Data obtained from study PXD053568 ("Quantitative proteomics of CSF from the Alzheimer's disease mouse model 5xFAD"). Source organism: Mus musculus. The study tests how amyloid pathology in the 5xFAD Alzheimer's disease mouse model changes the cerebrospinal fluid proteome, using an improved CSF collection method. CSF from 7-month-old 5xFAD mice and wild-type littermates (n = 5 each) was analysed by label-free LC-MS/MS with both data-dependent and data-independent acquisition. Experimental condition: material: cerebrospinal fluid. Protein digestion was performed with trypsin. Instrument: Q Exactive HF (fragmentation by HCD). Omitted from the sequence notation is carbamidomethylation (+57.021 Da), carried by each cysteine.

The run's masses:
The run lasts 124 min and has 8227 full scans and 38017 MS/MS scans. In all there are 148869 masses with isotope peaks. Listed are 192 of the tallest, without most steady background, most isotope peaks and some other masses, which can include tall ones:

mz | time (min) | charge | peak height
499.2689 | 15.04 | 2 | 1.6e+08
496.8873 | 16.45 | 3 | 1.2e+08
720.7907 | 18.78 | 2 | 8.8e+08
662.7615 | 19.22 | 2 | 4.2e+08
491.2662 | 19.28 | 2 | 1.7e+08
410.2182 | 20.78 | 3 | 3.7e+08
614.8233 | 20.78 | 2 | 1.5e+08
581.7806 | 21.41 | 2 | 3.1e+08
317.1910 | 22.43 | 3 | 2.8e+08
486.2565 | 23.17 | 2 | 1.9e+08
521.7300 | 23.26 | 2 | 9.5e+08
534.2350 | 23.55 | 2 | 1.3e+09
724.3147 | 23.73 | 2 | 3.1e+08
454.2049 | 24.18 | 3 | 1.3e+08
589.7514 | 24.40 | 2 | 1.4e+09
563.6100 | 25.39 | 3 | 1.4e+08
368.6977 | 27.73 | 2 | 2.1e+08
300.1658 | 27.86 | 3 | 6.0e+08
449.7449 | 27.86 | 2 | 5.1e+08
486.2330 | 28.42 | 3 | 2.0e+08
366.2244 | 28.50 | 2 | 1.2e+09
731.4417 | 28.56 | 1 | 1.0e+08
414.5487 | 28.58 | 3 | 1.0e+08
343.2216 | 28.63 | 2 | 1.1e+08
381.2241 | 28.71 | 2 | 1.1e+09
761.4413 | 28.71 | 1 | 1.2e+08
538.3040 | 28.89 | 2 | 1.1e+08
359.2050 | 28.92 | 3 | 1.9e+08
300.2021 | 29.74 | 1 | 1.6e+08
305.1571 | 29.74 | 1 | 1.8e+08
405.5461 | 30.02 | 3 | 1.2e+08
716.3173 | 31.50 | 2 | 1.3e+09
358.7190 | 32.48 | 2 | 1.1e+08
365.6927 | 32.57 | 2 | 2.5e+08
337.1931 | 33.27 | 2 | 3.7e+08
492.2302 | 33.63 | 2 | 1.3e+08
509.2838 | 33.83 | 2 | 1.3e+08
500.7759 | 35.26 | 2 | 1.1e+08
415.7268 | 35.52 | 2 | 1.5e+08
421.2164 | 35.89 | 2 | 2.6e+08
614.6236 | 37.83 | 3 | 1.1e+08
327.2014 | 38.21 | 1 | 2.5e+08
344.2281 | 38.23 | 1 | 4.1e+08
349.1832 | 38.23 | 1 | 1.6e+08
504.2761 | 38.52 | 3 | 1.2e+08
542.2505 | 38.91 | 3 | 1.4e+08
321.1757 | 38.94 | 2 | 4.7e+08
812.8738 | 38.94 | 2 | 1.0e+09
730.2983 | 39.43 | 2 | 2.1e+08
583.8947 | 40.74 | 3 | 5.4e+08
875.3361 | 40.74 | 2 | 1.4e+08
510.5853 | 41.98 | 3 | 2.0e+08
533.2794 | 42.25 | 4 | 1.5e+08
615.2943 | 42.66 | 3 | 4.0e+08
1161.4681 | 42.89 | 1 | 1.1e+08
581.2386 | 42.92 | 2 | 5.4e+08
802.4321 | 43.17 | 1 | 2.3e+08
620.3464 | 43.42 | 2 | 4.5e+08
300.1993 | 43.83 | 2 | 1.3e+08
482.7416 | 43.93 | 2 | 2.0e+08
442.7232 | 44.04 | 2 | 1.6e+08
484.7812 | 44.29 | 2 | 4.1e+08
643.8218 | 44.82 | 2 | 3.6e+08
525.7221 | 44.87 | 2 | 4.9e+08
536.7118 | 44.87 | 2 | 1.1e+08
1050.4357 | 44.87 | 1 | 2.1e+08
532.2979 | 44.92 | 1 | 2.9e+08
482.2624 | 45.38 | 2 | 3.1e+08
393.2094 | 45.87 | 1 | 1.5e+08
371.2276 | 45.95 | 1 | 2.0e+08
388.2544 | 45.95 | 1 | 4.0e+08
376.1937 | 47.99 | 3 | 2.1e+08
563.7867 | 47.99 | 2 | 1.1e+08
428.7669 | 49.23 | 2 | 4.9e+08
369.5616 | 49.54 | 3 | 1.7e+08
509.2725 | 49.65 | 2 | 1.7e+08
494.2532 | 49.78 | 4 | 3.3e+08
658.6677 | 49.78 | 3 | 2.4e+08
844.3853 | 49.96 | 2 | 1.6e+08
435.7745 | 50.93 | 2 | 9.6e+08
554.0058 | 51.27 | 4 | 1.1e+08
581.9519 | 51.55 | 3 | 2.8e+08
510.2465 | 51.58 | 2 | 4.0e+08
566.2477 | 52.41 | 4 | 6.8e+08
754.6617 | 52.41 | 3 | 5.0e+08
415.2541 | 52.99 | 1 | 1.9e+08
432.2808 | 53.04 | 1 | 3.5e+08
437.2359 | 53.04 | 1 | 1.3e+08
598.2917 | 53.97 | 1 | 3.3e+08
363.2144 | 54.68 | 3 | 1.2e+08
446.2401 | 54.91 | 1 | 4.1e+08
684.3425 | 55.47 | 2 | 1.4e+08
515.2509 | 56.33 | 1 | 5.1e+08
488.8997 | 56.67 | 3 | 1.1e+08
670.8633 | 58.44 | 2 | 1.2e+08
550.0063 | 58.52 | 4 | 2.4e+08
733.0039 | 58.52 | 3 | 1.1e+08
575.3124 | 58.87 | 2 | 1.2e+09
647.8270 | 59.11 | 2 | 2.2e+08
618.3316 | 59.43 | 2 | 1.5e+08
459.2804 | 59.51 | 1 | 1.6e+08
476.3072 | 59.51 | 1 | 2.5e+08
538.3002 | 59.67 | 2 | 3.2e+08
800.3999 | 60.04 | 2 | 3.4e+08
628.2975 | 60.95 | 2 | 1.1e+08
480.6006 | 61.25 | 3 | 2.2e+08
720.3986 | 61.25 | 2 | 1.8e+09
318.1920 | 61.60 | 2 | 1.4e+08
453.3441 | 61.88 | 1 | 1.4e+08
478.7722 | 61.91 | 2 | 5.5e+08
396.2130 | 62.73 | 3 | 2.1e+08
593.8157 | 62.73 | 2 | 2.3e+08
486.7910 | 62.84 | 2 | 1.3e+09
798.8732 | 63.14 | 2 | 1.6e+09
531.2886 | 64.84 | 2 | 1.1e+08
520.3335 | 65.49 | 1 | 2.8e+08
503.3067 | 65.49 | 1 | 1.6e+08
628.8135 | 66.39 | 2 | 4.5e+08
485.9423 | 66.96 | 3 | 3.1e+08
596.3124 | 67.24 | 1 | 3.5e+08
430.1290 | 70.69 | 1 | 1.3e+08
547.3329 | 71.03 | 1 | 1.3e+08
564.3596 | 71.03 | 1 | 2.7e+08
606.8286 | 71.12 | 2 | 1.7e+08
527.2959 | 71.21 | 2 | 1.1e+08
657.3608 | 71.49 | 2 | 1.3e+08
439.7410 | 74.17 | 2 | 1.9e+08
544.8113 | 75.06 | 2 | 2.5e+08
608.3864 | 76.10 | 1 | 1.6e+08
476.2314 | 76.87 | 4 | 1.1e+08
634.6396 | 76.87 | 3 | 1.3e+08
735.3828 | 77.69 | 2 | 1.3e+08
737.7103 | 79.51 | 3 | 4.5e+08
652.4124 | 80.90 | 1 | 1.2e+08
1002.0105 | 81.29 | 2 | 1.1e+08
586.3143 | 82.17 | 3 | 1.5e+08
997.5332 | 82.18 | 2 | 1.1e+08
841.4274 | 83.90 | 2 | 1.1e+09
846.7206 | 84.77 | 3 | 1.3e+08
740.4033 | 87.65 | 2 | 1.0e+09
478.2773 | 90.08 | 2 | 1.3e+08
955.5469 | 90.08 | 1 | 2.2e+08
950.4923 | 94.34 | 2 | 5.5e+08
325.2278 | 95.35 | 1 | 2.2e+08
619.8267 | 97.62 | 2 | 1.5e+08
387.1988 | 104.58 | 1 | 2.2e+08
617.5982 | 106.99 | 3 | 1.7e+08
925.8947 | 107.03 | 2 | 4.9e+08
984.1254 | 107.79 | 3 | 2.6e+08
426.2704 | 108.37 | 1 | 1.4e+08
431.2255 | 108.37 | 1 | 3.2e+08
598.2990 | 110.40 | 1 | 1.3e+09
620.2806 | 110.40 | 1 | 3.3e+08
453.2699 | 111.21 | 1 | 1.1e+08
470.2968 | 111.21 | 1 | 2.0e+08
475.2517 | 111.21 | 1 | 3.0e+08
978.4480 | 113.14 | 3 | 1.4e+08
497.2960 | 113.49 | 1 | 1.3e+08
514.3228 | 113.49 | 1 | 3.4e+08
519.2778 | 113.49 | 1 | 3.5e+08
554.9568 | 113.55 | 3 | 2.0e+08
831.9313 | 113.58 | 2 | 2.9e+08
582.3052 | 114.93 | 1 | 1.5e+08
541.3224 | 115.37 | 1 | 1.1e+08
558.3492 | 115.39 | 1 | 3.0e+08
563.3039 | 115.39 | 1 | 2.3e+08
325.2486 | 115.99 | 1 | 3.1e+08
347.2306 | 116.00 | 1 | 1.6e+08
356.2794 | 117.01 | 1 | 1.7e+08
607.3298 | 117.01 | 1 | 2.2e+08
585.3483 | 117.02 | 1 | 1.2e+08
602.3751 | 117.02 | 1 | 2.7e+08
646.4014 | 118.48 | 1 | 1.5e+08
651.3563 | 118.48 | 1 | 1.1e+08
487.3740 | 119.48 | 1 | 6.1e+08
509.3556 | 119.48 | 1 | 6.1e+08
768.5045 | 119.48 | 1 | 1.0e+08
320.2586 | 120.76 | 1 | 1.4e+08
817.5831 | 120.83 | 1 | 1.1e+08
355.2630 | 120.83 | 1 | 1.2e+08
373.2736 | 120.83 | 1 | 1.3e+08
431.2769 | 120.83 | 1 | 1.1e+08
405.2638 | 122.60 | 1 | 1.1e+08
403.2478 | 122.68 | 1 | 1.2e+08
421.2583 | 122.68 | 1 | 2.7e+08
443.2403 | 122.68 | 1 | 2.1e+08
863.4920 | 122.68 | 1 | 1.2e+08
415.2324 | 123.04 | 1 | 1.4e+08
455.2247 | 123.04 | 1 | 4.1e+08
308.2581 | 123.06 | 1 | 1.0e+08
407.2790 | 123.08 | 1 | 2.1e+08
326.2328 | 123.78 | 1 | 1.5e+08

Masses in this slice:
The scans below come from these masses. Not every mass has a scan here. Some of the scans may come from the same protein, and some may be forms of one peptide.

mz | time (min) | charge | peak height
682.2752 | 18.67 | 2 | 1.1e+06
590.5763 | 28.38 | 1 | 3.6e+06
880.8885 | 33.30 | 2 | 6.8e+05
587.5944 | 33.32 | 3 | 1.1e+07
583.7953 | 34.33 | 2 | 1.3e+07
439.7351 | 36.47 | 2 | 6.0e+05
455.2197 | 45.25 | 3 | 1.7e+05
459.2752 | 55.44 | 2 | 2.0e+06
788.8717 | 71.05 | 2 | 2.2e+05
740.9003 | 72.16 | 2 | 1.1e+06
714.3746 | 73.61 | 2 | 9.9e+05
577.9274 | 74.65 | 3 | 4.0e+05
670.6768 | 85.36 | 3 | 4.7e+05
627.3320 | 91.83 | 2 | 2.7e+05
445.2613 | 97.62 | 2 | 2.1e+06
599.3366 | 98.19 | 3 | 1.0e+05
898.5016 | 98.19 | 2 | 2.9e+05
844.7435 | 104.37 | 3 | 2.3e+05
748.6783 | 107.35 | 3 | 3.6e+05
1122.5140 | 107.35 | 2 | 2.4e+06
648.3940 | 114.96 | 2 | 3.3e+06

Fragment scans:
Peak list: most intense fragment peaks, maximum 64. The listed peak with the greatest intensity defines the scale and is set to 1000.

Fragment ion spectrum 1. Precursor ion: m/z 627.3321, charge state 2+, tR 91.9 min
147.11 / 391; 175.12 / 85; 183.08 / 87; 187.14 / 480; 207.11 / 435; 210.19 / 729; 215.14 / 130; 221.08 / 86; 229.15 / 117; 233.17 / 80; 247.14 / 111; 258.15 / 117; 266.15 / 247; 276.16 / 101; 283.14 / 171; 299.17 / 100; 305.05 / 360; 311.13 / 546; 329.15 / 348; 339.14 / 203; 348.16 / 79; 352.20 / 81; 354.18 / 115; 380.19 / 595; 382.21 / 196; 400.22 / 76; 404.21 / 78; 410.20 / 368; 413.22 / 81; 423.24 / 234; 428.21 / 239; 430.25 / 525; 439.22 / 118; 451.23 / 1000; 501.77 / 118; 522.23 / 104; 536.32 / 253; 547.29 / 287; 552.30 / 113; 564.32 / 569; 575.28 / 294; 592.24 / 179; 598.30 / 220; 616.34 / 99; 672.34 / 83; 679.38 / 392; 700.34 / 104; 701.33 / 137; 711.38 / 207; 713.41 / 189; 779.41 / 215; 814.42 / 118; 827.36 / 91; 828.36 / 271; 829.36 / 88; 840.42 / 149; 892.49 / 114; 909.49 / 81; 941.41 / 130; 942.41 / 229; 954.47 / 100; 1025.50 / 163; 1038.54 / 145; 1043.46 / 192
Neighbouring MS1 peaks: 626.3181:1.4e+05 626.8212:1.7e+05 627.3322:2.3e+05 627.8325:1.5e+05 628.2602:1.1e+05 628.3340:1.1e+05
Fragment ions:
  229.15 y2
  679.38 y7
  329.15 b3
  428.21 b4
  575.28 b5
  672.34 b6
  840.42 b8
  954.47 b9
  1025.50 b10
  183.08 b2-H2O
  311.13 b3-H2O
  410.20 b4-H2O
  400.22 a4
  547.29 a5
  266.15 int(PPA)
  283.14 int(PAN)
  299.17 int(AQV)
  354.18 int(PANA)
  380.19 int(PPAN)
  413.22 int(FPPA)
  451.23 int(PPANA)
  564.32 int(PPANAL)
Peptide call: EAQVFPPANALP
Assignment confidence: 0.99

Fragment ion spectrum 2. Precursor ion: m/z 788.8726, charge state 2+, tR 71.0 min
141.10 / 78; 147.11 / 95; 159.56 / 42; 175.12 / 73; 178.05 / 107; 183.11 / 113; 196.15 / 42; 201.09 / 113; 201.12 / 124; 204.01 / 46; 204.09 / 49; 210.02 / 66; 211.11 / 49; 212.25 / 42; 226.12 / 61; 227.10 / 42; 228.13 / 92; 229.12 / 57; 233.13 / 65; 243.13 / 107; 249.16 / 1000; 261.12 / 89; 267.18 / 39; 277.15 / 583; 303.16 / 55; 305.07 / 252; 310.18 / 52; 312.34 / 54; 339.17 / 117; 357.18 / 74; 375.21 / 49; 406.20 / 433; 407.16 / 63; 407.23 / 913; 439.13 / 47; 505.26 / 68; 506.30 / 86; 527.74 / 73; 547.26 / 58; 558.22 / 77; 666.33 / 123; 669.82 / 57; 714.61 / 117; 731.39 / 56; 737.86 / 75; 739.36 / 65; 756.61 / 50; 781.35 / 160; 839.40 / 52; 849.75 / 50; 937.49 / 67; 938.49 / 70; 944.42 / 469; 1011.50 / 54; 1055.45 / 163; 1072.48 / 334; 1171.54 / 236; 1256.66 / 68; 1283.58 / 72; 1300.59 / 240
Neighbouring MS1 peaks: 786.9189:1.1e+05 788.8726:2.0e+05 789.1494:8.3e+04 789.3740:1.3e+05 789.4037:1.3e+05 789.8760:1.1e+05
Fragment ions:
  147.11 y1
  310.18 y2
  407.23 y3
  506.30 y4
  666.33 y5
  781.35 y6
  944.42 y7
  1072.48 y8
  1171.54 y9
  1300.59 y10
  277.15 b2
  406.20 b3
  505.26 b4
  1055.45 y8-NH3
  527.74 y8-H2O 2+
  249.16 a2
  201.12 int(EV-CO)
  211.11 int(EV-H2O)
  228.13 int(VQ)
  229.12 int(EV)
  233.13 int(PY-CO)
  243.13 int(LE)
  261.12 int(PY)
  339.17 int(EVQ-H2O)
  357.18 int(EVQ)
  407.16 int(QYD)
  439.13 int(YDC)
Peptide call: YLEVQYDCVPYK
Assignment confidence: 0.99

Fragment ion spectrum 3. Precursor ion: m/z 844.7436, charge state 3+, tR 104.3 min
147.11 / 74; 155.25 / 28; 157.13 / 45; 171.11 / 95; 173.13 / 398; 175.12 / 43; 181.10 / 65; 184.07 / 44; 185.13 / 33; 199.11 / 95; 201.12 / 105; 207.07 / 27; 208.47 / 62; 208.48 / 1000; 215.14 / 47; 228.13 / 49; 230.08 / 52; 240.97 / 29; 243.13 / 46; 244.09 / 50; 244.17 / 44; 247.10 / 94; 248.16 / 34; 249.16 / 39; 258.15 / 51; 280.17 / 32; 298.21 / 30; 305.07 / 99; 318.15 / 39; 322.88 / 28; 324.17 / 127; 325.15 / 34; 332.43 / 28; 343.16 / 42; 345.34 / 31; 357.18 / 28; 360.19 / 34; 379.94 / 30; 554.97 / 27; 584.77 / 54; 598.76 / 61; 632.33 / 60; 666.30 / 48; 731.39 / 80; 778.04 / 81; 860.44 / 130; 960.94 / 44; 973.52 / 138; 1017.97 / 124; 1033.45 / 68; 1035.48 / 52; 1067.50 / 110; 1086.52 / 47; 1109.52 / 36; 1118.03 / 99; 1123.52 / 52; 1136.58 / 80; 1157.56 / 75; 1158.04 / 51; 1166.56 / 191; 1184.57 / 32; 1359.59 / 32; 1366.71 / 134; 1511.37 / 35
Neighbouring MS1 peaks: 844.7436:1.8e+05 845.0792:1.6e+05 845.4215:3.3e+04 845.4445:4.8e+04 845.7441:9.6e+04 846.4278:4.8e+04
Fragment ions:
  147.11 y1
  632.33 y5
  731.39 y6
  860.44 y7
  973.52 y8
  1136.58 y9
  960.94 y15 2+
  1017.97 y16 2+
  1067.50 y17 2+
  1118.03 y18 2+
  1166.56 y19 2+
  778.04 y19 3+
  201.12 b2
  258.15 y2-H2O
  1109.52 y18-NH3 2+
  1157.56 y19-H2O 2+
  1158.04 y19-NH3 2+
  280.17 b3-H2O
  173.13 a2
  325.15 int(EVN-H2O)
  343.16 int(EVN)
  357.18 int(NLE)
Peptide call: SIPTVNENLENYYLEVNELEK plus a sodium ion in place of a proton (+21.982 Da), site not determined
Assignment confidence: 0.90

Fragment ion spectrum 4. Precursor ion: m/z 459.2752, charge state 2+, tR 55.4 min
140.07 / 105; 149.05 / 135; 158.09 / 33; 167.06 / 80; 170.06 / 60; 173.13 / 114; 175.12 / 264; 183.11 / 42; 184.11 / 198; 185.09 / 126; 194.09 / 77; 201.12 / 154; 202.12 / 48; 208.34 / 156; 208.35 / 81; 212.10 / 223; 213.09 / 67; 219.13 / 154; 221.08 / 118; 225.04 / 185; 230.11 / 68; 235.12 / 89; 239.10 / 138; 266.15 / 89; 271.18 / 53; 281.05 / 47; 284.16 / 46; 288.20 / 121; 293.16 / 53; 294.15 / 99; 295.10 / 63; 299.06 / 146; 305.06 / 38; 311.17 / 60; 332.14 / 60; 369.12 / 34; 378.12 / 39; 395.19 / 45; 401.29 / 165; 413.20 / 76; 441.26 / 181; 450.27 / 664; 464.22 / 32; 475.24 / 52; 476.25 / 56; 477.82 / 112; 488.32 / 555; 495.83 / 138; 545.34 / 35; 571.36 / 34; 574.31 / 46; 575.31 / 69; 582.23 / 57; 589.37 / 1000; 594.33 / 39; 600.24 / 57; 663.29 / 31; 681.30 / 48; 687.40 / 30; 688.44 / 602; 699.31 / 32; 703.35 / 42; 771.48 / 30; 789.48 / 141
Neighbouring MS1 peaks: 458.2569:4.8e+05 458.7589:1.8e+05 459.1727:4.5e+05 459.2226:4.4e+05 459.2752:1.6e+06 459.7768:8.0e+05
Fragment ions:
  175.12 y1
  288.20 y2
  401.29 y3
  488.32 y4
  589.37 y5
  688.44 y6
  789.48 y7
  230.11 b2
  158.09 y1-NH3
  271.18 y2-NH3
  571.36 y5-H2O
  771.48 y7-H2O
  212.10 b2-H2O
  213.09 b2-NH3
  311.17 b3-H2O
  413.20 b4-NH3
  202.12 a2
  450.27 precursor-H2O 2+
  173.13 int(TV-CO)
  183.11 int(TV-H2O)
  201.12 int(TV)
Peptide call: QTVTSLLR
Assignment confidence: 0.99

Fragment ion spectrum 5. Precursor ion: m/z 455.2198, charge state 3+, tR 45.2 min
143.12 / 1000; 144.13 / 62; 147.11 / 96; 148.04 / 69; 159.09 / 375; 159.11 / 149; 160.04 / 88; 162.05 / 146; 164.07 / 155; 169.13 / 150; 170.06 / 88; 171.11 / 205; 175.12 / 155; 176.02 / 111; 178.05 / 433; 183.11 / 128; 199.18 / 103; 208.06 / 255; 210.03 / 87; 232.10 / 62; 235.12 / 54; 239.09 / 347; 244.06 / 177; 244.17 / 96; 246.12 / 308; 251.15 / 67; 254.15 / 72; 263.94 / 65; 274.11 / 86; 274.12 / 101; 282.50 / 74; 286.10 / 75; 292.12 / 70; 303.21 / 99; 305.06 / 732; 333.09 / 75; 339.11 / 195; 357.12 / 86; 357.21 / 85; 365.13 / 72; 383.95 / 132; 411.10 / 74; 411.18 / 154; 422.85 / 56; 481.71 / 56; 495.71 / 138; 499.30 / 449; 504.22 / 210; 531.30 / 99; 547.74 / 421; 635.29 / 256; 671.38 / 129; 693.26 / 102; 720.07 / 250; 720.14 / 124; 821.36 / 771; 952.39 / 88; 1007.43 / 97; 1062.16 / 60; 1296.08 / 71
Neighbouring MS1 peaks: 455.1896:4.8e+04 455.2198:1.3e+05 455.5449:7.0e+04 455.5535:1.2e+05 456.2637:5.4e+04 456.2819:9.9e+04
Fragment ions:
  147.11 y1
  303.21 y2
  635.29 y5
  821.36 y7
  411.18 y7 2+
  1007.43 y8
  504.22 y8 2+
  547.74 y9 2+
  171.11 b2
  357.21 b4
  495.71 y8-NH3 2+
  143.12 a2
  159.09 immonium W
Peptide call: GIVSWGEGCDRK
Assignment confidence: 0.99

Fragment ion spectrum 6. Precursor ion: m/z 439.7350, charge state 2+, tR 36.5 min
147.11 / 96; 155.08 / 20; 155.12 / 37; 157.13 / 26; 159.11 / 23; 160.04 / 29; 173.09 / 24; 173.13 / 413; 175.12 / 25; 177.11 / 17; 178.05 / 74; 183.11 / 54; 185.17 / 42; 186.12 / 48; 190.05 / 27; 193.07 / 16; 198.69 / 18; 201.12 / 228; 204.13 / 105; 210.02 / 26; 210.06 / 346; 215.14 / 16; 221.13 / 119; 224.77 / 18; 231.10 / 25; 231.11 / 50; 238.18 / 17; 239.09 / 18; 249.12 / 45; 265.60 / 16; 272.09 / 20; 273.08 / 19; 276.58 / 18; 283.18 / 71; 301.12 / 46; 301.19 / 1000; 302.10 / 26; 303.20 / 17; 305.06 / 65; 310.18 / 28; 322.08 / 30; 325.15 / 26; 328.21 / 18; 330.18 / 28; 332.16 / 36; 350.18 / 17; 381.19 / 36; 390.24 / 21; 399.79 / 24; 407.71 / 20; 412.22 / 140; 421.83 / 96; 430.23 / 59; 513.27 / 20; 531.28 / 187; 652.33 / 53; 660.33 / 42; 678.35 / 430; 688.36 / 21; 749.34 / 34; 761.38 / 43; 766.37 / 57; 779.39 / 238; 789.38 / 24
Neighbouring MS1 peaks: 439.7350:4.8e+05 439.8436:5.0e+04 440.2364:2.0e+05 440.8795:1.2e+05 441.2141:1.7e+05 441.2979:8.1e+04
Fragment ions:
  147.11 y1
  204.13 y2
  301.19 y3
  430.23 y4
  531.28 y5
  678.35 y6
  779.39 y7
  201.12 b2
  186.12 y2-H2O
  283.18 y3-H2O
  412.22 y4-H2O
  513.27 y5-H2O
  660.33 y6-H2O
  761.38 y7-H2O
  381.19 y7-H2O 2+
  183.11 b2-H2O
  330.18 b3-H2O
  173.13 a2
  155.08 int(PG)
  221.13 int(TF-CO)
  231.10 int(TE)
  231.11 int(TF-H2O)
  249.12 int(TF)
Peptide call: VTFTEPGK
Assignment confidence: 0.99

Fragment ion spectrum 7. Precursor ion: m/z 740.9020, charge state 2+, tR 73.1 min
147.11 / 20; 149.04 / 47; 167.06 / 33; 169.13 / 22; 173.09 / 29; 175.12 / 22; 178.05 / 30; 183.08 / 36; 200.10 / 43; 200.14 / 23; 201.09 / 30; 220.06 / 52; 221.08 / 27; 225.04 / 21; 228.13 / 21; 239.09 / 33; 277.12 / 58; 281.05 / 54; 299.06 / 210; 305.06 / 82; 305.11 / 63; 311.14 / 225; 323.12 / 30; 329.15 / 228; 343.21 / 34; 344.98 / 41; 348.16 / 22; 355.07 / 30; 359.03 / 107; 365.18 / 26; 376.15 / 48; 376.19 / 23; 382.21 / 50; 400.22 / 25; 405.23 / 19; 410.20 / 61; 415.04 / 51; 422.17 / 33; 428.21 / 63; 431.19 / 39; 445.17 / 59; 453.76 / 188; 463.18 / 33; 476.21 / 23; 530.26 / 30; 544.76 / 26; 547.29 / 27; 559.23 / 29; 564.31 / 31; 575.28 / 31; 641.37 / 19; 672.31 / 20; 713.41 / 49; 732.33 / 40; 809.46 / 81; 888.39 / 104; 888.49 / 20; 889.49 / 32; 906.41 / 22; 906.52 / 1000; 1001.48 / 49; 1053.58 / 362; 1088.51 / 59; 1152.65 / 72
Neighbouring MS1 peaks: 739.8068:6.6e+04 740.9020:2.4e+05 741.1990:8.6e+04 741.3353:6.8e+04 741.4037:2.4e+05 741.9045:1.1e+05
Relative to scan 1, the neutral mass is about 227.14 Da heavier. Recurring here: scan 1's b3, b4 and b5. Shifted by that mass: that scan's y7 to 906.52 (y9 here).
Fragment ions:
  175.12 y1
  343.21 y3
  641.37 y6
  809.46 y8
  405.23 y8 2+
  906.52 y9
  453.76 y9 2+
  1053.58 y10
  1152.65 y11
  201.09 b2
  329.15 b3
  428.21 b4
  575.28 b5
  889.49 y9-NH3
  183.08 b2-H2O
  311.14 b3-H2O
  410.20 b4-H2O
  173.09 a2
  400.22 a4
  547.29 a5
  200.10 int(AQ)
  200.14 int(QV-CO)
  228.13 int(QV)
  564.31 int(PPANAL)
Peptide call: EAQVFPPANALPAR
Assignment confidence: 0.99

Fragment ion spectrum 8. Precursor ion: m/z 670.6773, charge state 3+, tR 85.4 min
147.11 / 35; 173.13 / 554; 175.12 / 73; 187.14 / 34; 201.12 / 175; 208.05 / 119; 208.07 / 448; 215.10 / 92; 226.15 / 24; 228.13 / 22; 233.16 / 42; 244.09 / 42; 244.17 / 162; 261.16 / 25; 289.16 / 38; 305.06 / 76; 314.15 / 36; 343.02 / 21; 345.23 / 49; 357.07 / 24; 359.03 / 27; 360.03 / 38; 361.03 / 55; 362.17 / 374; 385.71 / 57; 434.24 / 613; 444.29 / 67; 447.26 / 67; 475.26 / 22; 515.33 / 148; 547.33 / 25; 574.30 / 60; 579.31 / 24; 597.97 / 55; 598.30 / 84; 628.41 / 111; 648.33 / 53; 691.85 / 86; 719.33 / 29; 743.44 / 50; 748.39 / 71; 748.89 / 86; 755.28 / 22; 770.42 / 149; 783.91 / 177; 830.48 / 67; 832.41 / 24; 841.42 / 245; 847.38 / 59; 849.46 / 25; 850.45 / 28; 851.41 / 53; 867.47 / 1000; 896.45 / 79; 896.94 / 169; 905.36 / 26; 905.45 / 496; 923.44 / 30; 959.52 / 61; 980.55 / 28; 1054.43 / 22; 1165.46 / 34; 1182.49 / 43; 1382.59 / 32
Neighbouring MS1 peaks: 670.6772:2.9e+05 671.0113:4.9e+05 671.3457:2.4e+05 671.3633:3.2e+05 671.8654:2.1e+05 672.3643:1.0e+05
Fragment ions: none
Peptide call: none found

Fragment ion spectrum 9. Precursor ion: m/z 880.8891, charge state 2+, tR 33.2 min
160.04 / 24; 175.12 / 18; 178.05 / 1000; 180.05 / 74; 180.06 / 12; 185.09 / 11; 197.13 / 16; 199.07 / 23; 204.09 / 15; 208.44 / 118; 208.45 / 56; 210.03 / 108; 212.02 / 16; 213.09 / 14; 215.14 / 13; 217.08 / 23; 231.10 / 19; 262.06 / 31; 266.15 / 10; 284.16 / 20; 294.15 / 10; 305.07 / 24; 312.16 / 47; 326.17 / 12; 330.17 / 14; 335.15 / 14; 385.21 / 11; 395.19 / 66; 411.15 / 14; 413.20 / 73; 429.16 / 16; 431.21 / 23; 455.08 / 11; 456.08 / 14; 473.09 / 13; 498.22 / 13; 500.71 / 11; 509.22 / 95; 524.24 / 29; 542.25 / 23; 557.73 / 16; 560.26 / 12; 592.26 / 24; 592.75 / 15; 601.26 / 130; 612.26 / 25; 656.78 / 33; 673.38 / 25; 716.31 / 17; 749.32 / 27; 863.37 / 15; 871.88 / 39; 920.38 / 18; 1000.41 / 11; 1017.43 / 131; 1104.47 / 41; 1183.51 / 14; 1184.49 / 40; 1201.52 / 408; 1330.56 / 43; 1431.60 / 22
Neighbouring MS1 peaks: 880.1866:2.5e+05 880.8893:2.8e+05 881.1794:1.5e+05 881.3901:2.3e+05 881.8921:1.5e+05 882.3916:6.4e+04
Fragment ions:
  175.12 y1
  335.15 y2
  498.22 y3
  612.26 y4
  749.32 y5
  920.38 y7
  1017.43 y8
  509.22 y8 2+
  1104.47 y9
  1201.52 y10
  601.26 y10 2+
  1330.56 y11
  1431.60 y12
  716.31 y12 2+
  217.08 b2
  330.17 b3
  431.21 b4
  560.26 b5
  1000.41 y8-NH3
  500.71 y8-NH3 2+
  1183.51 y10-H2O
  1184.49 y10-NH3
  592.26 y10-H2O 2+
  592.75 y10-NH3 2+
  656.78 y11-H2O 2+
  199.07 b2-H2O
  312.16 b3-H2O
  413.20 b4-H2O
  542.25 b5-H2O
  871.88 precursor-H2O 2+
  185.09 int(PS)
  197.13 int(LT-H2O)
  213.09 int(TE-H2O)
  215.14 int(LT)
  231.10 int(TE)
Peptide call: ESLTEPSPGNHNYCR
Assignment confidence: 0.99

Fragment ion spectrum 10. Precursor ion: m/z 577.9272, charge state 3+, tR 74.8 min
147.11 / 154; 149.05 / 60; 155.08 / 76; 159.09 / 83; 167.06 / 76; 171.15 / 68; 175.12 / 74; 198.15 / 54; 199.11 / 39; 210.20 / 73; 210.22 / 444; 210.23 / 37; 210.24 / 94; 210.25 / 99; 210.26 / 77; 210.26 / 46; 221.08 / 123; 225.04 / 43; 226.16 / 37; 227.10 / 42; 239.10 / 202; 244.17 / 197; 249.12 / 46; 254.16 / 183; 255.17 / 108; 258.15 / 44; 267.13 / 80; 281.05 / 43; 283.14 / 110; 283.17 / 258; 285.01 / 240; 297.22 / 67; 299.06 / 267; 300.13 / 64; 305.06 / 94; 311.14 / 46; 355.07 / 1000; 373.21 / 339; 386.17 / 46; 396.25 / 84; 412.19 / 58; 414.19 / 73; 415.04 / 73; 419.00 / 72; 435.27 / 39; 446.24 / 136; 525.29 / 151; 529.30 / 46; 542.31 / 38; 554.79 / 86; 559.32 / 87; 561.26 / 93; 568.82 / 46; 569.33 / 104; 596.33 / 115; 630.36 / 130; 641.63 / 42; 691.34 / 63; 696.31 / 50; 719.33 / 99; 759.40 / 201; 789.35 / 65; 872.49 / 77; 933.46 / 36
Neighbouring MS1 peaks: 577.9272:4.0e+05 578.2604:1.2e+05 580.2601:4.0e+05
Fragment ions: none
Peptide call: unidentified

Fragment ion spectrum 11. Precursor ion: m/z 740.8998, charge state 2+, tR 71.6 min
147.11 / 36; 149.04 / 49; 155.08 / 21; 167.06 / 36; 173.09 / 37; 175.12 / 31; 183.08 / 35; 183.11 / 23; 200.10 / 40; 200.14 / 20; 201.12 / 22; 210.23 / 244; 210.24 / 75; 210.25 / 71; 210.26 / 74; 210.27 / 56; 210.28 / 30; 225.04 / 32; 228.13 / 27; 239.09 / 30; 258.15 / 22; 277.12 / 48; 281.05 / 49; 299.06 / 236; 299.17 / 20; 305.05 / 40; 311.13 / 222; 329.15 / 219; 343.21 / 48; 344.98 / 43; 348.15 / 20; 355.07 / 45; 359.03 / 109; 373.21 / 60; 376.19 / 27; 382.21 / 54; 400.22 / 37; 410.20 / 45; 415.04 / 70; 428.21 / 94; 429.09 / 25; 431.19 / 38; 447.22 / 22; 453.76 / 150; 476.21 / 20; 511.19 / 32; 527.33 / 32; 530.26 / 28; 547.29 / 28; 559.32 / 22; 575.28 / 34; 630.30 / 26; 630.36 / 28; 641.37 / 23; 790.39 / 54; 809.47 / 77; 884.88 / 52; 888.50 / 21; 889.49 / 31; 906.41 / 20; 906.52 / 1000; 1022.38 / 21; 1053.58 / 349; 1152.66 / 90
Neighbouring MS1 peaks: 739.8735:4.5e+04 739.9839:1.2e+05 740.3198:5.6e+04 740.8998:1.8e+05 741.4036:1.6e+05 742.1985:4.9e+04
The same precursor as scan 7, but 2 min earlier. Shared peaks include that scan's y1, y3, y6, y8, y9, y9 2+, y10 and y11.
Fragment ions:
  175.12 y1
  343.21 y3
  527.33 y5
  641.37 y6
  809.47 y8
  906.52 y9
  453.76 y9 2+
  1053.58 y10
  1152.66 y11
  329.15 b3
  428.21 b4
  575.28 b5
  889.49 y9-NH3
  183.08 b2-H2O
  311.13 b3-H2O
  410.20 b4-H2O
  173.09 a2
  400.22 a4
  547.29 a5
  200.10 int(AQ)
  200.14 int(QV-CO)
  228.13 int(QV)
  299.17 int(AQV)
Peptide call: EAQVFPPANALPAR
Assignment confidence: 0.99

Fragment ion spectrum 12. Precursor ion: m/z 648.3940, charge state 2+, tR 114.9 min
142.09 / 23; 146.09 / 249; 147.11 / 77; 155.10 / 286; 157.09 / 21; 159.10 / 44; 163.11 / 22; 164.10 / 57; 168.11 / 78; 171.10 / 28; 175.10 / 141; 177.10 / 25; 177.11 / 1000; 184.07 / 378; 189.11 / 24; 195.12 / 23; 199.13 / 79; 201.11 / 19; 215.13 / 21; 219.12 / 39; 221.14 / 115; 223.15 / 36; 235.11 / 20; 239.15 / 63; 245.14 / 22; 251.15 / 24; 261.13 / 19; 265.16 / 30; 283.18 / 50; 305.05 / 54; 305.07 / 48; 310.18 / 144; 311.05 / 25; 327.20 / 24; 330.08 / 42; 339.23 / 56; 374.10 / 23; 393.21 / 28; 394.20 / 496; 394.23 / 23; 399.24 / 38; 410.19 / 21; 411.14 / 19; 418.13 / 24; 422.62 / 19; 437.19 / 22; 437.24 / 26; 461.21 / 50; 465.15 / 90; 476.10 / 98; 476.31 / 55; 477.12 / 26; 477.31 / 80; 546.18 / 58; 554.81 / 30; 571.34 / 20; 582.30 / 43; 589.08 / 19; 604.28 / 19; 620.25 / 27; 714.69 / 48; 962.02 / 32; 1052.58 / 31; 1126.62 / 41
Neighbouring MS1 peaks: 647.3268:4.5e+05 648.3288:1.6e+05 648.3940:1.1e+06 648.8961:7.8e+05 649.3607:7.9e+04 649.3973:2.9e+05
Fragment ions: none
Peptide call: unknown

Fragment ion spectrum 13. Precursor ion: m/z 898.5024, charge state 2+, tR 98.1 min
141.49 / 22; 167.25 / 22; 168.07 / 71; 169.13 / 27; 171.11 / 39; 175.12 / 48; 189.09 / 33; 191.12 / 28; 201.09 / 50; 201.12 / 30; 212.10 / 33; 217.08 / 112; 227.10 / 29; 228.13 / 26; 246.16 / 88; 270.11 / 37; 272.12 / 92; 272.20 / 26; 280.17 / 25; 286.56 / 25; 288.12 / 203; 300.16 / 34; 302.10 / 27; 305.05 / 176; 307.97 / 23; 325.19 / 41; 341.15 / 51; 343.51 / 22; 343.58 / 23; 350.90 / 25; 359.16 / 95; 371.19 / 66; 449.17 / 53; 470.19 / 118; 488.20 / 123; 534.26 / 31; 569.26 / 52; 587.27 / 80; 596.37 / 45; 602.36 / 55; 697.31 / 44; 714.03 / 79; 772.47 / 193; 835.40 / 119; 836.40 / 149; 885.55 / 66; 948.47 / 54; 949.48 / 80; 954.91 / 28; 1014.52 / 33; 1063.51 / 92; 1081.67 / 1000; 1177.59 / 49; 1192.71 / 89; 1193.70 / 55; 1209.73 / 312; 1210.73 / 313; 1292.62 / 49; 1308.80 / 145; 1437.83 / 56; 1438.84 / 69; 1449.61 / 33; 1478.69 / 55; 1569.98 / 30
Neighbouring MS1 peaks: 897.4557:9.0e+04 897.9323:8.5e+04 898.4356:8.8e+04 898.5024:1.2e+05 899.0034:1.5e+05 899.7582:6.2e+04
Fragment ions:
  175.12 y1
  602.36 y5
  772.47 y7
  885.55 y8
  1081.67 y10
  1209.73 y11
  1308.80 y12
  1437.83 y13
  217.08 b2
  288.12 b3
  359.16 b4
  488.20 b5
  587.27 b6
  1192.71 y11-NH3
  596.37 y11-H2O 2+
  270.11 b3-H2O
  341.15 b4-H2O
  470.19 b5-H2O
  569.26 b6-H2O
  697.31 b7-H2O
  189.09 a2
  171.11 int(IG)
  201.09 int(EA)
  201.12 int(IS)
  228.13 int(VQ)
  272.12 int(EAA)
  300.16 int(AEV)
  325.19 int(VQP)
  371.19 int(AAEV)
  1210.73 y11 isotope
  1438.84 y13 isotope
Peptide call: SEAAEVQPVIGISQLVR
Assignment confidence: 0.99

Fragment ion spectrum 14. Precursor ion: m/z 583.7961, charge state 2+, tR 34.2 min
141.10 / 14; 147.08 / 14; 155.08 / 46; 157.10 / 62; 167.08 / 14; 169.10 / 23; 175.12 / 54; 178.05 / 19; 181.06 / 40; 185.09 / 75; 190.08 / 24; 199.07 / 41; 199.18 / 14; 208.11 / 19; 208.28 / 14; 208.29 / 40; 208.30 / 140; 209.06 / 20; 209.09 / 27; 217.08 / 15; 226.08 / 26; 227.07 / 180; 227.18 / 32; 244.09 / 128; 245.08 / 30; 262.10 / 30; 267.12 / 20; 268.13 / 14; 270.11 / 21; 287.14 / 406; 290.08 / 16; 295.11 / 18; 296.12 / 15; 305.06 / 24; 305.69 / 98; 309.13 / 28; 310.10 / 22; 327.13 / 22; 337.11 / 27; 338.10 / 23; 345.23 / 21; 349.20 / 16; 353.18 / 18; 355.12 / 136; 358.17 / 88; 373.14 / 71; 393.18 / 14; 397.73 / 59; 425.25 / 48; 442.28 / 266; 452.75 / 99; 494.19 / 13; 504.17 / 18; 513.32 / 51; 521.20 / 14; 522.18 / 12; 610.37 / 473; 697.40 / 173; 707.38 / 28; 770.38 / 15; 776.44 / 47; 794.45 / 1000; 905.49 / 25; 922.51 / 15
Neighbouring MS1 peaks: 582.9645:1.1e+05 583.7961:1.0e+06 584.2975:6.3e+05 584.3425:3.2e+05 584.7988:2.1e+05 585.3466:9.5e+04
Fragment ions:
  175.12 y1
  345.23 y3
  442.28 y4
  513.32 y5
  610.37 y6
  305.69 y6 2+
  697.40 y7
  349.20 y7 2+
  794.45 y8
  397.73 y8 2+
  922.51 y9
  245.08 b2
  373.14 b3
  425.25 y4-NH3
  776.44 y8-H2O
  905.49 y9-NH3
  452.75 y9-H2O 2+
  227.07 b2-H2O
  355.12 b3-H2O
  217.08 a2
  141.10 int(PA-CO)
  155.08 int(PG)
  157.10 int(PS-CO)
  167.08 int(PS-H2O)
  169.10 int(PA)
  185.09 int(PS)
  244.09 int(DQ)
  353.18 int(PSPA)
Peptide call: EDQPSPAPGLR
Assignment confidence: 0.99

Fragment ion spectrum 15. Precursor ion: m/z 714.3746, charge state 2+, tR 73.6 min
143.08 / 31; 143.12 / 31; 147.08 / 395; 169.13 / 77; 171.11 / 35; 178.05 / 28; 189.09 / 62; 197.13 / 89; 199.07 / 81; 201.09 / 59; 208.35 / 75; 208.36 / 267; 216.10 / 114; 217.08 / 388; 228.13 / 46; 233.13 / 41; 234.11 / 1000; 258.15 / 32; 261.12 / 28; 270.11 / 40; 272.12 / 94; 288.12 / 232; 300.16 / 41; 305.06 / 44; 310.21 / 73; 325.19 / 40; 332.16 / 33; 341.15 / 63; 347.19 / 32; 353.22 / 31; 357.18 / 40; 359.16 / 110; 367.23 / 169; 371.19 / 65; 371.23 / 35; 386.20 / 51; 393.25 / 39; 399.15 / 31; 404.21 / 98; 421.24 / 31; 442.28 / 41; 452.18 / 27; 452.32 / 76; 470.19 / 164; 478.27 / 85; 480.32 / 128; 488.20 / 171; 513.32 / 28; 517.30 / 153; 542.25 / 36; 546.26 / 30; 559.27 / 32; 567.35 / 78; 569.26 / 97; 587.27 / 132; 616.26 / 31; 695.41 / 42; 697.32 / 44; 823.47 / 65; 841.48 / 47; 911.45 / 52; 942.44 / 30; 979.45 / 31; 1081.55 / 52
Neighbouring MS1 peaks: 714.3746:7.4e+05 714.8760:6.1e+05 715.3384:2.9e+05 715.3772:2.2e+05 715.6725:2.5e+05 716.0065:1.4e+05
Relative to scan 13, the neutral mass is about 368.26 Da lighter. Shared peaks include scan 13's b2, b3, b4, b5 and b6. Moved by the same mass: scan 13's y5 to 234.11 (y2 here), y7 to 404.21 (y4 here), y8 to 517.30 (y5 here), y11 to 841.48 (y8 here).
Fragment ions:
  147.08 y1
  234.11 y2
  347.19 y3
  404.21 y4
  517.30 y5
  841.48 y8
  217.08 b2
  288.12 b3
  359.16 b4
  488.20 b5
  587.27 b6
  911.45 b9
  1081.55 b11
  216.10 y2-H2O
  386.20 y4-H2O
  695.41 y7-H2O
  823.47 y8-H2O
  199.07 b2-H2O
  270.11 b3-H2O
  341.15 b4-H2O
  470.19 b5-H2O
  569.26 b6-H2O
  697.32 b7-H2O
  189.09 a2
  559.27 a6
  143.08 int(AA)
  143.12 int(IG-CO)
  169.13 int(PV-CO)
  171.11 int(IG)
  197.13 int(PV)
  201.09 int(EA)
  228.13 int(VQ)
  258.15 int(GIS)
  272.12 int(EAA)
  300.16 int(AEV)
  310.21 int(PVI)
  325.19 int(VQP)
  357.18 int(EVQ)
  367.23 int(PVIG)
  371.19 int(AAEV)
  371.23 int(IGIS)
  480.32 int(PVIGI)
  567.35 int(PVIGIS)
Peptide call: SEAAEVQPVIGISQ
Assignment confidence: 0.99

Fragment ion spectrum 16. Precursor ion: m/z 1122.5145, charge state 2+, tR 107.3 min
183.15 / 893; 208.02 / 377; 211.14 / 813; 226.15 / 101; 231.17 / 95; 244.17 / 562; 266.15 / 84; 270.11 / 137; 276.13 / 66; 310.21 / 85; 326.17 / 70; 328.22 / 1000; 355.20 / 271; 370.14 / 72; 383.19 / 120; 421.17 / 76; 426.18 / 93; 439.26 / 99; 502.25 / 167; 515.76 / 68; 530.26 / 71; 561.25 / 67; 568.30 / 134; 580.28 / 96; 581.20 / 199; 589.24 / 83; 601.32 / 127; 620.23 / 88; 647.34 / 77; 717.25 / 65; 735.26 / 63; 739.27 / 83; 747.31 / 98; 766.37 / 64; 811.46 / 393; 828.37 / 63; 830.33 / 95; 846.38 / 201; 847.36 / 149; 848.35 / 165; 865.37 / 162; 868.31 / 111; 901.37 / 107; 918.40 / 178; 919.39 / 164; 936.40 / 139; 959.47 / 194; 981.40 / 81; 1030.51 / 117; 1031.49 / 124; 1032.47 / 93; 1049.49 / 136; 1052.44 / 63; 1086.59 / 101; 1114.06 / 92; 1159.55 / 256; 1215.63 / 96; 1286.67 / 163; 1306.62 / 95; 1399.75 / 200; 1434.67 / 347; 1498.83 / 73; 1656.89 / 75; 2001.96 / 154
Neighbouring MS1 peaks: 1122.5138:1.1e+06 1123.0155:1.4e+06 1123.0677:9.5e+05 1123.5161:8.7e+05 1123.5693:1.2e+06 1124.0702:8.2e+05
Fragment ions:
  231.17 y2
  328.22 y3
  647.34 y6
  865.37 b9
  936.40 b10
  1049.49 b11
  310.21 y3-H2O
  370.14 b5-H2O
  620.23 b7-H2O
  735.26 b8-NH3
  847.36 b9-H2O
  848.35 b9-NH3
  918.40 b10-H2O
  919.39 b10-NH3
  1031.49 b11-H2O
  1032.47 b11-NH3
  270.11 int(GDP)
  326.17 int(DPI)
  383.19 int(GDPI)
  421.17 int(TFGD)
Peptide call: GGTGDSYNLAIESACTFGDPIV
Assignment confidence: 0.90

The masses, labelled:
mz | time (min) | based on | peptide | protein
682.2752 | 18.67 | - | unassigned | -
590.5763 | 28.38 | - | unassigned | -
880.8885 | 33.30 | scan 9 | ESLTEPSPGNHNYCR | Pik3ip1
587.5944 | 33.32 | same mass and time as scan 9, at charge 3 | ESLTEPSPGNHNYCR | Pik3ip1
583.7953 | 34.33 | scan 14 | EDQPSPAPGLR | Pik3ip1
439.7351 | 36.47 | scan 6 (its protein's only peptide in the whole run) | VTFTEPGK | Envelope protein (Q3U4K5) (rests on one peptide)
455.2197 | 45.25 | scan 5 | GIVSWGEGCDRK | F2
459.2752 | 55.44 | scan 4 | QTVTSLLR | F2
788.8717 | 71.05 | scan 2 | YLEVQYDCVPYK | a variant or close relative of Adgrl1
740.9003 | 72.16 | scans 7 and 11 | EAQVFPPANALPAR | Pik3ip1
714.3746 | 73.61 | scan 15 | SEAAEVQPVIGISQ | Pik3ip1
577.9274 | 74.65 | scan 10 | unassigned | -
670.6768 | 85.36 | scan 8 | unassigned | -
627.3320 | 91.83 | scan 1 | EAQVFPPANALP | Pik3ip1
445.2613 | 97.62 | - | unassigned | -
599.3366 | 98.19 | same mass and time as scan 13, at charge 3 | SEAAEVQPVIGISQLVR | Pik3ip1
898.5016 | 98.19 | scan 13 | SEAAEVQPVIGISQLVR | Pik3ip1
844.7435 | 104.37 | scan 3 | SIPTVNENLENYYLEVNELEK + a sodium ion in place of a proton (+21.982 Da) (site open) | Lum
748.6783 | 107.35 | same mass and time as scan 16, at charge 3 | GGTGDSYNLAIESACTFGDPIV | Ctsz
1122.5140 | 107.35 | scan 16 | GGTGDSYNLAIESACTFGDPIV | Ctsz
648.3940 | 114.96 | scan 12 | unassigned | -

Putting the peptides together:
- Scans 1, 7, 9, 11, 13, 14 and 15: 6 peptides of Phosphoinositide-3-kinase-interacting protein 1 (Pik3ip1, Q7TMJ8). These scans cover residues 35-45, 57-71 and 128-158 of its 264 residues.
- Scans 4 and 5: 2 peptides of Prothrombin (F2, P19221). These scans cover residues 484-491 and 583-594 of its 618 residues.